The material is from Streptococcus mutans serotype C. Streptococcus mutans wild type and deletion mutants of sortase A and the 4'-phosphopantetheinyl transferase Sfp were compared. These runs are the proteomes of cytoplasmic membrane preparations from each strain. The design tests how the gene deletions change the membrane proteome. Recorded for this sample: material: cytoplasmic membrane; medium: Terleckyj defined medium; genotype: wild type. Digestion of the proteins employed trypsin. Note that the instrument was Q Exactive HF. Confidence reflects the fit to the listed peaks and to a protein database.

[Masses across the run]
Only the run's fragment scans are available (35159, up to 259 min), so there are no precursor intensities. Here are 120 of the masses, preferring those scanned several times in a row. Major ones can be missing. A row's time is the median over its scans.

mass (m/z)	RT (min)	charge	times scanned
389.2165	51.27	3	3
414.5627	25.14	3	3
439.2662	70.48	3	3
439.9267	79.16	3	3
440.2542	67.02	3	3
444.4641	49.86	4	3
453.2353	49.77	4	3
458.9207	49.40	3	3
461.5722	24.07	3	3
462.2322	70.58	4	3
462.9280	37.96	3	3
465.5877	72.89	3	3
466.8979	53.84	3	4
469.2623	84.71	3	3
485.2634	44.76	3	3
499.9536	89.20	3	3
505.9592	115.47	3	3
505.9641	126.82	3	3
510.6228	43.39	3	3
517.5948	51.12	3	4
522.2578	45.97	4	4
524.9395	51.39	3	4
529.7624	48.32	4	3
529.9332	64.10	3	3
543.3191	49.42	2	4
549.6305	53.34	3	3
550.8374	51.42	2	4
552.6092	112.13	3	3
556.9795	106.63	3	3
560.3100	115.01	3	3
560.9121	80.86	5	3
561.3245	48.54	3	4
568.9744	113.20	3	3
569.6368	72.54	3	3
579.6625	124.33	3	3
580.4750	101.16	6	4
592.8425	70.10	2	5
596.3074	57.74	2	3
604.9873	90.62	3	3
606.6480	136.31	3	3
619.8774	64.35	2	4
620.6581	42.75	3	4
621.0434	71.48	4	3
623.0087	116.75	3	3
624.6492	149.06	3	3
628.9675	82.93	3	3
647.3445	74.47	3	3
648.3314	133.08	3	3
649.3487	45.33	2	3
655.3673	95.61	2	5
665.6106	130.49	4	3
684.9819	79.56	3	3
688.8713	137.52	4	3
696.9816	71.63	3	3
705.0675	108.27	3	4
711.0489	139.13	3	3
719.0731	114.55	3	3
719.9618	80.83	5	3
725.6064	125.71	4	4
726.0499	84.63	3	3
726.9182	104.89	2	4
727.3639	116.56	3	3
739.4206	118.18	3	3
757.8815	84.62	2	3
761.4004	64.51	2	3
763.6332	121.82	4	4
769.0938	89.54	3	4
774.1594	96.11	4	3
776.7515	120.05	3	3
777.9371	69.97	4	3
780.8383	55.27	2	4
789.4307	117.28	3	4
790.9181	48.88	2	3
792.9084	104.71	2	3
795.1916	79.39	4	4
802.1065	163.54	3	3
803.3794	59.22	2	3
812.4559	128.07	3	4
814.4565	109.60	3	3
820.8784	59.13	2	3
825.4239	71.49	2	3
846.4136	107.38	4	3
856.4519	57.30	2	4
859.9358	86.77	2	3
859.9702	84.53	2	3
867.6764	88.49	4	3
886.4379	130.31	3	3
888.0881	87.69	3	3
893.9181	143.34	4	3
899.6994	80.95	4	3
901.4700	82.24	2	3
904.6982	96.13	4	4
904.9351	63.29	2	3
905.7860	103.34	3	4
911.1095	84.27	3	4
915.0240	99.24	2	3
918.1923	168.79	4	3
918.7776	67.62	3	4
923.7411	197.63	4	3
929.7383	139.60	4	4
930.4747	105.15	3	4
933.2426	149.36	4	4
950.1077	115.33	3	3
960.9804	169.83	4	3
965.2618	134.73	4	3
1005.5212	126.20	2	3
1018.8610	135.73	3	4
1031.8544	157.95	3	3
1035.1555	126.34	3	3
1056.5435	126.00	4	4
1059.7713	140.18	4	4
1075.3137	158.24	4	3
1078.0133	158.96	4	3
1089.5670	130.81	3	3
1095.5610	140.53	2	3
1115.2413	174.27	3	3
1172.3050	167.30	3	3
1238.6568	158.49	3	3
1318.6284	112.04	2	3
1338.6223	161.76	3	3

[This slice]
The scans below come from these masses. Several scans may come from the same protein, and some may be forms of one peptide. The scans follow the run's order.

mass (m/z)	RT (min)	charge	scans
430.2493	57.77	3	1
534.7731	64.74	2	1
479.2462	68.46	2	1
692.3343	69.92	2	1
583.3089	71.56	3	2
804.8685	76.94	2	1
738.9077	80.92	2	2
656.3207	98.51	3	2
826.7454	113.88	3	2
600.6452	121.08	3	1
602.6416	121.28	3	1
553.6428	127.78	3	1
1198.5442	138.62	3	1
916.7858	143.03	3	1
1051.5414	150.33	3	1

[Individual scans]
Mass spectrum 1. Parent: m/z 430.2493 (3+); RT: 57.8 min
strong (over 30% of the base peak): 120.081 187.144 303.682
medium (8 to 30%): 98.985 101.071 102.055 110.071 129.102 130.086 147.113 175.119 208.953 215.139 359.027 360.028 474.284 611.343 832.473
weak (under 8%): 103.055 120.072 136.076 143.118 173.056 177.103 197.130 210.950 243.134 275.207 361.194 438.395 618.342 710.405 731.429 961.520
Marked peaks: 102.055 (immonium E) | 129.102 (y1-H2O) | 130.086 (y1-NH3) | 147.113 (y1) | 187.144 (a2) | 197.130 (b2-H2O) | 215.139 (b2) | 275.207 (y2) | 618.342 (y5) | 731.429 (y6) | 832.473 (y7) | 961.520 (y8)
Sequence: TILETIEDVKK (prob. 99%)

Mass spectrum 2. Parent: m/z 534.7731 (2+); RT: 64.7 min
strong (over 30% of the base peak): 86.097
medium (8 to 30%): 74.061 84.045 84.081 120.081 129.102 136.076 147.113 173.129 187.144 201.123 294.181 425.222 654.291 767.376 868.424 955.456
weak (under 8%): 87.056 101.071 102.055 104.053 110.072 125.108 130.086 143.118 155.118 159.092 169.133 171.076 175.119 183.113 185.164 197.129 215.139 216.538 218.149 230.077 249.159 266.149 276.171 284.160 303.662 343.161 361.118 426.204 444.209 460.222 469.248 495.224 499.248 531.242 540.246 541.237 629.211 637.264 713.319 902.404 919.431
Marked peaks: 74.061 (immonium T) | 84.081 (immonium K-NH3) | 86.097 (immonium L/I) | 87.056 (immonium N) | 104.053 (immonium M) | 120.081 (immonium F) | 129.102 (y1-H2O) | 130.086 (y1-NH3) | 147.113 (y1) | 173.129 (a2) | 183.113 (b2-H2O) | 187.144 (internal-TL-CO) | 197.129 (internal-TL-H2O) | 201.123 (b2) | 215.139 (internal-TL) | 230.077 (internal-ND) | 276.171 (y2-H2O) | 284.160 (b3-H2O) | 294.181 (y2) | 343.161 (internal-LND) | 361.118 (internal-NDM) | 425.222 (y3) | 426.204 (y7-NH3(2+)) | 444.209 (internal-TLND) | 540.246 (y4) | 637.264 (y5-NH3) | 654.291 (y5) | 767.376 (y6) | 868.424 (y7) | 955.456 (y8)
Sequence: LSTLNDMFK (prob. 99%)

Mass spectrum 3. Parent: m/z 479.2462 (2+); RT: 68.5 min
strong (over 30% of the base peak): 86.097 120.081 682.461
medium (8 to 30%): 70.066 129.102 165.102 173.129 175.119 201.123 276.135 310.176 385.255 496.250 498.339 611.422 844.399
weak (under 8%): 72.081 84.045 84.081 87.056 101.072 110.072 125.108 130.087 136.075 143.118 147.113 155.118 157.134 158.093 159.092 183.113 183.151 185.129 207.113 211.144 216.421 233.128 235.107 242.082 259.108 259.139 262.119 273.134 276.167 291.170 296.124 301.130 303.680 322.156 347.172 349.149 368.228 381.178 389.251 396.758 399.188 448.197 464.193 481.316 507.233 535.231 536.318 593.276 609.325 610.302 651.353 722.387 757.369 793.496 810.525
Marked peaks: 84.081 (immonium K-NH3) | 86.097 (immonium L/I) | 87.056 (immonium N) | 120.081 (immonium F) | 129.102 (y1-H2O) | 130.087 (y1-NH3) | 136.075 (immonium Y) | 147.113 (y1) | 159.092 (immonium W) | 173.129 (a2) | 183.113 (b2-H2O) | 201.123 (b2) | 207.113 (internal-SF-CO) | 235.107 (internal-SF) | 262.119 (internal-FN) | 273.134 (internal-NW-CO) | 301.130 (internal-NW) | 310.176 (y2) | 349.149 (internal-SFN) | 448.197 (internal-FNW) | 464.193 (internal-NWY) | 496.250 (y3) | 535.231 (internal-SFNW) | 593.276 (y4-NH3) | 610.302 (y4) | 757.369 (y5) | 844.399 (y6)
Sequence: LSFNWYK (prob. 99%)
Probably mixed in: FQAILPLR (2+), giving 175.119 (y1) | 276.135 (b2) | 347.172 (b3) | 385.255 (y3) | 498.339 (y4) | 611.422 (y5) | 682.461 (y6) | 810.525 (y7)

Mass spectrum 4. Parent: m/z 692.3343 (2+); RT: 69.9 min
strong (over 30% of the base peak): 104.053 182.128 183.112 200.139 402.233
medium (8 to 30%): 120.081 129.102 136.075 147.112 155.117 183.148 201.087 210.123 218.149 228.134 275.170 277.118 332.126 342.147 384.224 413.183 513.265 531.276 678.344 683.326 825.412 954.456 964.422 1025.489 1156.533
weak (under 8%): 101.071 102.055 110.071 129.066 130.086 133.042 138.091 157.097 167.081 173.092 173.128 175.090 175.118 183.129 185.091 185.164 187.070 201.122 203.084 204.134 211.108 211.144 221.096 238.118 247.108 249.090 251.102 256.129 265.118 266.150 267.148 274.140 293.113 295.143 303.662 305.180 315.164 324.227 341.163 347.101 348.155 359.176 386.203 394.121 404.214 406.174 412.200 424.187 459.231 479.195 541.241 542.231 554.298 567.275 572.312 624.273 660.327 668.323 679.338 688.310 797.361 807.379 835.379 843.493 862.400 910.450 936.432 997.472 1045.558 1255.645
Marked peaks: 101.071 (a1) | 102.055 (immonium E) | 104.053 (immonium M) | 120.081 (immonium F) | 129.102 (y1-H2O) | 130.086 (y1-NH3) | 147.112 (y1) | 157.097 (internal-PS-CO) | 167.081 (internal-PS-H2O) | 173.092 (internal-AE-CO) | 175.090 (internal-MA-CO) | 185.091 (internal-PS) | 200.139 (a2) | 201.087 (internal-AE) | 201.122 (y2-NH3) | 203.084 (internal-MA) | 210.123 (b2-H2O) | 211.108 (b2-NH3) | 218.149 (y2) | 228.134 (b2) | 238.118 (internal-PSA-H2O) | 256.129 (internal-PSA) | 267.148 (internal-FF-CO) | 277.118 (internal-EF) | 295.143 (internal-FF) | 305.180 (y3) | 332.126 (internal-MAE) | 341.163 (b3-H2O) | 342.147 (b3-NH3) | 348.155 (internal-AEF) | 359.176 (b3) | 384.224 (y4-H2O) | 402.233 (y4) | 406.174 (internal-EFF-H2O) | 412.200 (b4-H2O) | 413.183 (b4-NH3) | 424.187 (internal-EFF) | 479.195 (internal-MAEF) | 513.265 (y5-H2O) | 531.276 (y5) | 541.241 (b5-H2O) | 542.231 (b5-NH3) | 660.327 (y6-H2O) | 678.344 (y6) | 683.326 (precursor-H2O(2+)) | 688.310 (b6-H2O) | 825.412 (y7) | 835.379 (b7-H2O) | 954.456 (y8) | 964.422 (b8-H2O) | 1025.489 (y9) | 1156.533 (y10)
Sequence: QVMAEFFEPSAK (prob. 99%)
Probably mixed in: M(+15.99)TPILC(+57.02)C(+57.02)GESLETYEAGK (3+), giving 204.134 (y2) | 249.090 (b2) | 275.170 (y3) | 404.214 (y4) | 567.275 (y5) | 572.312 (b5) | 668.323 (y6) | 797.361 (y7) | 910.450 (y8)

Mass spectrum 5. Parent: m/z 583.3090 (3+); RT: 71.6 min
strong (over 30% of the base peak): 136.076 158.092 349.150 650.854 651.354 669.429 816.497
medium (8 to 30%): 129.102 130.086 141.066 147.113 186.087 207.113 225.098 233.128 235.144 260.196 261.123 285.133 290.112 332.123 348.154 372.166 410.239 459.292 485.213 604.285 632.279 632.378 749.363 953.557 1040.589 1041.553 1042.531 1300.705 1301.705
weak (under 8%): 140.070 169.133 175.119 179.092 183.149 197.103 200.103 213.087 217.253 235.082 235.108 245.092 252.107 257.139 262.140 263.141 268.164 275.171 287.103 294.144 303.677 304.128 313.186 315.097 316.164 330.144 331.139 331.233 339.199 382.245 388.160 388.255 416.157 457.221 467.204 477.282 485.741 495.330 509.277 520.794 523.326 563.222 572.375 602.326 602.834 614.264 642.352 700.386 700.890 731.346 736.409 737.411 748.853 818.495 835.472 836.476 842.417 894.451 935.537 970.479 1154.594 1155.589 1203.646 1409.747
Marked peaks: 129.102 (y1-H2O) | 130.086 (y1-NH3) | 136.076 (immonium Y) | 147.113 (y1) | 158.092 (a2) | 186.087 (b2) | 197.103 (internal-SH-CO) | 200.103 (internal-GAA) | 207.113 (internal-AY-CO) | 225.098 (internal-SH) | 233.128 (internal-PY-CO) | 235.108 (internal-AY) | 235.144 (internal-YV-CO) | 257.139 (internal-HF-CO) | 260.196 (y2) | 261.123 (internal-PY) | 263.141 (internal-YV) | 268.164 (internal-PIG) | 285.133 (internal-HF) | 313.186 (internal-IGAA) | 330.144 (internal-PYS-H2O) | 331.139 (b3-H2O) | 331.233 (y3) | 332.123 (b3-NH3) | 339.199 (internal-PIGA) | 348.154 (internal-PYS) | 349.150 (b3) | 372.166 (internal-SHF) | 388.160 (internal-YSH) | 410.239 (internal-PIGAA) | 459.292 (y5) | 477.282 (y9(2+)) | 485.213 (internal-PYSH) | 520.794 (y10(2+)) | 523.326 (internal-PIGAAL) | 572.375 (y6) | 602.326 (y11(2+)) | 632.279 (internal-PYSHF) | 650.854 (y12(2+)) | 651.354 (y12(2+) iso1) | 669.429 (y7) | 700.386 (y13(2+)) | 700.890 (y13(2+) iso1) | 816.497 (y8) | 953.557 (y9) | 1040.589 (y10) | 1203.646 (y11) | 1300.705 (y12) | 1301.705 (y12 iso1)
Sequence: NAYVPYSHFPIGAALK (prob. 99%)

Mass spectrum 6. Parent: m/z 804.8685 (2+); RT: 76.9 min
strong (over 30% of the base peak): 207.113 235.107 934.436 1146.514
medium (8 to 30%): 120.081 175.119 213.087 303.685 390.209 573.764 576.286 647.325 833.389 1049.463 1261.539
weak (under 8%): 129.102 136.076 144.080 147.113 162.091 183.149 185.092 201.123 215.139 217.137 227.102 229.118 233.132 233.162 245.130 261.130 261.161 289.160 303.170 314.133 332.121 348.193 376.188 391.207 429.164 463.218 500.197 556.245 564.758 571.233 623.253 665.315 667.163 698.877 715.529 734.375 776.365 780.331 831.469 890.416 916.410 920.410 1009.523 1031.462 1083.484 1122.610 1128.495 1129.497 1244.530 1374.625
Marked peaks: 120.081 (immonium F) | 175.119 (y1) | 185.092 (internal-DP-CO) | 201.123 (internal-LD-CO) | 207.113 (a2) | 213.087 (internal-DP) | 229.118 (internal-LD) | 233.162 (internal-FL-CO) | 235.107 (b2) | 261.161 (internal-FL) | 289.160 (y2) | 314.133 (internal-PDT) | 348.193 (b3) | 376.188 (internal-FLD) | 390.209 (y3) | 429.164 (internal-DPDT) | 463.218 (b4) | 500.197 (internal-PDTGE) | 564.758 (y10-H2O(2+)) | 571.233 (internal-PDTGEA) | 573.764 (y10(2+)) | 576.286 (y4) | 647.325 (y5) | 776.365 (y6) | 833.389 (y7) | 934.436 (y8) | 1049.463 (y9) | 1128.495 (y10-H2O) | 1129.497 (y10-NH3) | 1146.514 (y10) | 1261.539 (y11) | 1374.625 (y12)
Sequence: SFLDPDTGEAWTNR (prob. 99%)

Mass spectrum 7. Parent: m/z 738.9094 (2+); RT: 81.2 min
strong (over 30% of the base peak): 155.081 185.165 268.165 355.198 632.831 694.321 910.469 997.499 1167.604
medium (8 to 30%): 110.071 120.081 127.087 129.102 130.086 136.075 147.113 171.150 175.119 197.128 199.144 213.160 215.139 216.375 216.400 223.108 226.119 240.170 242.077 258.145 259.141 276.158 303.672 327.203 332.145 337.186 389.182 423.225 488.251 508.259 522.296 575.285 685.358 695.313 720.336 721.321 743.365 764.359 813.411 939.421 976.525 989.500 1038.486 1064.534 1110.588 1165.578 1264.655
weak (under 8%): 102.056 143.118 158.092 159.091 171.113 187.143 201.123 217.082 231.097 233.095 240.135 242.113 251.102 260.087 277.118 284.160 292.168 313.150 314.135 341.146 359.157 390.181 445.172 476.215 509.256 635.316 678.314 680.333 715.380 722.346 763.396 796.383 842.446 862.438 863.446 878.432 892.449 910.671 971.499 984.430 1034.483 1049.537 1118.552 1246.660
Marked peaks: 102.056 (immonium E) | 120.081 (immonium F) | 127.087 (internal-PG-CO) | 129.102 (y1-H2O) | 130.086 (y1-NH3) | 136.075 (immonium Y) | 143.118 (internal-GL-CO) | 147.113 (y1) | 155.081 (internal-PG) | 171.113 (internal-GL) | 185.165 (a2) | 197.128 (internal-VP) | 201.123 (internal-LS) | 213.160 (b2) | 226.119 (internal-PQ) | 258.145 (y2-H2O) | 268.165 (internal-PGL) | 276.158 (y2) | 277.118 (internal-FE) | 313.150 (internal-SPQ) | 355.198 (internal-PGLS) | 389.182 (internal-PQY) | 423.225 (y3) | 476.215 (internal-SPQY) | 488.251 (internal-PQYV) | 522.296 (y4) | 632.831 (y11(2+)) | 635.316 (internal-PQYVF) | 685.358 (y5) | 764.359 (internal-PQYVFE) | 796.383 (y6-NH3) | 813.411 (y6) | 892.449 (y7-H2O) | 910.469 (y7) | 997.499 (y8) | 1110.588 (y9) | 1167.604 (y10) | 1246.660 (y11-H2O) | 1264.655 (y11)
Sequence: LVPGLSPQYVFEK (prob. 99%)

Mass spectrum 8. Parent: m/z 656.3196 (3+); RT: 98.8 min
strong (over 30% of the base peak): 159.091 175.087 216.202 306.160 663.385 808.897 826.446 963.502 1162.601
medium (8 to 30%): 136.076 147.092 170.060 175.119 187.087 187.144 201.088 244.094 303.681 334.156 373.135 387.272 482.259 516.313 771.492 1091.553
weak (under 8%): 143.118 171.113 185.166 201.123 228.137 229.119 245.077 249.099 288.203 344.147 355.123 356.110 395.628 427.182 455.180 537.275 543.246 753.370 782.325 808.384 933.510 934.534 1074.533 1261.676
Marked peaks: 136.076 (immonium Y) | 143.118 (internal-VA-CO) | 159.091 (immonium W) | 171.113 (internal-VA) | 175.119 (y1) | 201.123 (internal-EV-CO) | 229.119 (internal-EV) | 244.094 (internal-QD) | 245.077 (internal-DE) | 288.203 (y2) | 306.160 (a2) | 334.156 (b2) | 344.147 (internal-DEV) | 355.123 (internal-QDE-H2O) | 373.135 (internal-QDE) | 387.272 (y3) | 482.259 (y7(2+)) | 516.313 (y4) | 537.275 (y8-H2O(2+)) | 663.385 (y5) | 753.370 (y12(2+)) | 782.325 (b12-NH3(2+)) | 808.897 (y13-NH3(2+)) | 826.446 (y6) | 963.502 (y7) | 1074.533 (y8-NH3) | 1091.553 (y8) | 1162.601 (y9) | 1261.676 (y10)
Sequence: FWQDEVAQHYFEVLR (prob. 98%)

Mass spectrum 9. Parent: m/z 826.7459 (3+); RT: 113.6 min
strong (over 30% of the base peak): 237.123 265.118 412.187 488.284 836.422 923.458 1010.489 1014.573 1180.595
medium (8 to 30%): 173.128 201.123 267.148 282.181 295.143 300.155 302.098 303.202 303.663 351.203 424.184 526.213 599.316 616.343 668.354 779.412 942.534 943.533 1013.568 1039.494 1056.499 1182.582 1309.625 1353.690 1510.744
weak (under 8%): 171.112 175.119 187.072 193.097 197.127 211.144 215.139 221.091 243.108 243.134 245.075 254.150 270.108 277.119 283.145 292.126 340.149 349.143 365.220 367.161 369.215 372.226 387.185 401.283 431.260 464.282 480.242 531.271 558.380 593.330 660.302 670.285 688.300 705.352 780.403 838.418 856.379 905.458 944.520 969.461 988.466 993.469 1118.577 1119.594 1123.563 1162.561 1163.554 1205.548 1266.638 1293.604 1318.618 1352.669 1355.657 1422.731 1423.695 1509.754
Marked peaks: 171.112 (internal-GL) | 173.128 (internal-LS-CO) | 187.072 (internal-EG) | 193.097 (internal-GY-CO) | 201.123 (internal-LS) | 215.139 (internal-IE-CO) | 221.091 (internal-GY) | 237.123 (a2) | 243.108 (internal-GQG) | 243.134 (internal-IE) | 265.118 (b2) | 267.148 (internal-FF-CO) | 277.119 (internal-FE) | 282.181 (internal-PAL) | 292.126 (internal-YQ) | 295.143 (internal-FF) | 300.155 (y6-NH3(2+)) | 303.202 (y3) | 369.215 (internal-PALS) | 387.185 (internal-SIEG) | 412.187 (b3) | 424.184 (internal-FFE) | 431.260 (y4) | 488.284 (y5) | 599.316 (y6-NH3) | 616.343 (y6) | 660.302 (a5) | 670.285 (b5-H2O) | 688.300 (b5) | 779.412 (y7) | 836.422 (y8) | 856.379 (b7) | 905.458 (y9-H2O) | 923.458 (y9) | 969.461 (b8) | 993.469 (y10-NH3) | 1010.489 (y10) | 1056.499 (b9) | 1123.563 (y11) | 1163.554 (y12-NH3) | 1180.595 (y12) | 1309.625 (y13) | 1355.657 (b12) | 1422.731 (y14) | 1509.754 (y15)
Sequence: TYFFEPALSIEGLSSGYQGQGVK (prob. 99%)

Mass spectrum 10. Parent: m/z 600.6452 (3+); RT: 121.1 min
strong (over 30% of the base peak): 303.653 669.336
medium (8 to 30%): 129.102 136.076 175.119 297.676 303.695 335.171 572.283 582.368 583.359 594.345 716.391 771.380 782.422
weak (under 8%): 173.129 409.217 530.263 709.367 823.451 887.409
Marked peaks: 136.076 (immonium Y) | 173.129 (a2) | 175.119 (y1) | 335.171 (y5(2+)) | 409.217 (y3) | 530.263 (b5-H2O) | 572.283 (y4) | 669.336 (y5) | 782.422 (y6) | 887.409 (b8-H2O)
Sequence: TVVM(+15.99)TVEELLPYSFR (prob. 90%)

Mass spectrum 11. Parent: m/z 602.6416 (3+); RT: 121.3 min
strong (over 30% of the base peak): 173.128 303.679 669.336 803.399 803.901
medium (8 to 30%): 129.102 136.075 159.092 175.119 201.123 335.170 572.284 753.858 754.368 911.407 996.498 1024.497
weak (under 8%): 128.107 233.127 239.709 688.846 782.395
Compared with scan 10, this peptide measures about 5.99 Da heavier. The peaks in common include that scan's y1, y4, y5 and y5(2+).
Marked peaks: 136.075 (immonium Y) | 173.128 (a2) | 175.119 (y1) | 201.123 (b2) | 335.170 (y5(2+)) | 572.284 (y4) | 669.336 (y5) | 753.858 (y12(2+)) | 803.399 (y13(2+)) | 803.901 (y13(2+) iso1) | 911.407 (b8) | 996.498 (a9) | 1024.497 (b9)
Sequence: TVVMTVEELLPYSFR and a sodium ion in place of a proton (+21.982 Da), position not fixed by the fragments (prob. 90%)

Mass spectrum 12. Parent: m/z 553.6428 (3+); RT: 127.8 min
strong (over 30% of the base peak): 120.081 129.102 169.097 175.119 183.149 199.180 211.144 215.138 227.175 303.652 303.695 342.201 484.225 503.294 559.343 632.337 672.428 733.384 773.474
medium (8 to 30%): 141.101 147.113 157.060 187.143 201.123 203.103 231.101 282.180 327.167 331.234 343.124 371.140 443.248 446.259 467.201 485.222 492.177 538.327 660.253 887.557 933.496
Marked peaks: 129.102 (y1-H2O) | 147.113 (y1) | 201.123 (y2-NH3) | 331.234 (y3) | 446.259 (y4) | 492.177 (b5) | 559.343 (y5) | 672.428 (y6) | 773.474 (y7)
Sequence: SDMSAPAILTIIDLAK (prob. 90%)

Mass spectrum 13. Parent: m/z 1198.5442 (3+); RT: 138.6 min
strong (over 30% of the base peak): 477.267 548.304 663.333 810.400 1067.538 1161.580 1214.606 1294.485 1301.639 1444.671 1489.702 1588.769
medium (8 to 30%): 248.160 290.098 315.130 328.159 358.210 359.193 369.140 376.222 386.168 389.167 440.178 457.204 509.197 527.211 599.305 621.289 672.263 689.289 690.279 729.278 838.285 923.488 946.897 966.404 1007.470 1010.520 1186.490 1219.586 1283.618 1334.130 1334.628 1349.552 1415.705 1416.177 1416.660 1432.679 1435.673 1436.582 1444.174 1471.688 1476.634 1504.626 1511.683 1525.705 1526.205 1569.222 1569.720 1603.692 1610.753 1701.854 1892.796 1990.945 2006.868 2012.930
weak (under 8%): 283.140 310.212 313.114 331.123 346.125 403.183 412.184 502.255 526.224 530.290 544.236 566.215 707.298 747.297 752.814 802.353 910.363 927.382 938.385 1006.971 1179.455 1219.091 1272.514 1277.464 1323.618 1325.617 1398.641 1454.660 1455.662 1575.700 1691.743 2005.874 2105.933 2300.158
Marked peaks: nothing assigned
Sequence: unknown

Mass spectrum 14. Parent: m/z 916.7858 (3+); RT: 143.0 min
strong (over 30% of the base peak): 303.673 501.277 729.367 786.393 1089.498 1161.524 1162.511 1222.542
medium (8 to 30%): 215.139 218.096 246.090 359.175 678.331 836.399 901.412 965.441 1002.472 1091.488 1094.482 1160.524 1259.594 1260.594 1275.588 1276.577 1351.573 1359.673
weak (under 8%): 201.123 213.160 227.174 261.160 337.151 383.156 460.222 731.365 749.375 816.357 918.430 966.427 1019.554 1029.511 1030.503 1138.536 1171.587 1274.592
Marked peaks: 201.123 (a2) | 383.156 (b4-H2O) | 678.331 (y6) | 836.399 (y8) | 965.441 (y9) | 1094.482 (y10) | 1222.542 (y12) | 1351.573 (y13)
Sequence: EVGDLPVNVTFIIEGAEESASTDLDK (prob. 90%)

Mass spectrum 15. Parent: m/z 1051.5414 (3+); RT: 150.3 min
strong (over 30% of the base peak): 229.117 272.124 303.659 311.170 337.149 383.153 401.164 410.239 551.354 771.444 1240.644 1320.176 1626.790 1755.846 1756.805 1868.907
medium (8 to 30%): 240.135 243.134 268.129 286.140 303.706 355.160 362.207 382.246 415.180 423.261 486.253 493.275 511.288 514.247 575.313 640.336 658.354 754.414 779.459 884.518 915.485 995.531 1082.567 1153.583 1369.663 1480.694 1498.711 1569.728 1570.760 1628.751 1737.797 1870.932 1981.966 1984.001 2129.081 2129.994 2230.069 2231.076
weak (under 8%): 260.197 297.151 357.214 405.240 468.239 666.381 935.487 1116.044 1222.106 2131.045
Compared with scan 14, this peptide measures about 404.27 Da heavier. Moved by the same mass: scan 14's y8 to 1240.644 (y11 here), y12 to 1626.790 (y15 here), y13 to 1755.846 (y16 here).
Marked peaks: 229.117 (b2) | 243.134 (internal-IE) | 260.197 (y2) | 268.129 (b3-H2O) | 272.124 (internal-VGD) | 286.140 (b3) | 311.170 (internal-PVN) | 357.214 (internal-LDK) | 362.207 (internal-TFI) | 383.153 (b4-H2O) | 401.164 (b4) | 410.239 (internal-PVNV) | 423.261 (y3) | 486.253 (a5) | 511.288 (internal-PVNVT) | 514.247 (b5) | 551.354 (y4) | 658.354 (internal-PVNVTF) | 666.381 (y5) | 779.459 (y6) | 995.531 (y8) | 1082.567 (y9) | 1153.583 (b11-H2O) | 1222.106 (y22(2+)) | 1240.644 (y11) | 1320.176 (y24(2+)) | 1369.663 (y12) | 1480.694 (y13-H2O) | 1498.711 (y13) | 1626.790 (y15) | 1737.797 (y16-H2O) | 1755.846 (y16) | 1868.907 (y17) | 1981.966 (y18) | 2129.081 (y19) | 2230.069 (y20) | 2231.076 (y20 iso1)
Sequence: EVGDLPVNVTFIIEGAEESASTDLDKYLK (prob. 90%)

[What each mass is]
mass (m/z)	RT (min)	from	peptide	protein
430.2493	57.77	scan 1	TILETIEDVKK	bacA2
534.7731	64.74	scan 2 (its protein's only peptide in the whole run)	LSTLNDMFK	MerR family transcriptional regulator (A0AAX1K477) (rests on one peptide)
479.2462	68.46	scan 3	LSFNWYK	6-phospho-beta-glucosidase (A0AAX1K2V6)
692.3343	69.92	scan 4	QVMAEFFEPSAK	Cytidine deaminase (A0AAX1K3L4)
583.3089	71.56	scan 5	NAYVPYSHFPIGAALK	Cytidine deaminase (A0AAX1K3L4)
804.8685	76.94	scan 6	SFLDPDTGEAWTNR	gbpA
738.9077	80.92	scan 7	LVPGLSPQYVFEK	M20/M25/M40 family metallo-hydrolase (A0AAX1K211)
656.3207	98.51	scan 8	FWQDEVAQHYFEVLR	M20/M25/M40 family metallo-hydrolase (A0AAX1K211)
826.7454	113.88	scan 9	TYFFEPALSIEGLSSGYQGQGVK	M20/M25/M40 family metallo-hydrolase (A0AAX1K211)
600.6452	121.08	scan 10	TVVM(+15.99)TVEELLPYSFR	Cytidine deaminase (A0AAX1K3L4)
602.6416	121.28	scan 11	TVVMTVEELLPYSFR + a sodium ion in place of a proton (+21.982 Da) (site open)	Cytidine deaminase (A0AAX1K3L4)
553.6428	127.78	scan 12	SDMSAPAILTIIDLAK	M20/M25/M40 family metallo-hydrolase (A0AAX1K211)
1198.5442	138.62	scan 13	unknown	-
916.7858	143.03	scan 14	EVGDLPVNVTFIIEGAEESASTDLDK	M20/M25/M40 family metallo-hydrolase (A0AAX1K211)
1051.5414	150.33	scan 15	EVGDLPVNVTFIIEGAEESASTDLDKYLK	M20/M25/M40 family metallo-hydrolase (A0AAX1K211)

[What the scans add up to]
- Scans 4, 5, 10 and 11: 3 peptides of Cytidine deaminase (IGS65_002660, A0AAX1K3L4). These scans cover residues 15-30, 90-101 and 111-125 of its 128 residues.
- Scans 7, 8, 9, 12, 14 and 15: 6 peptides of M20/M25/M40 family metallo-hydrolase (IGS65_008925, A0AAX1K211). These scans cover residues 13-27, 141-169, 298-320, 335-347 and 373-388 of its 457 residues.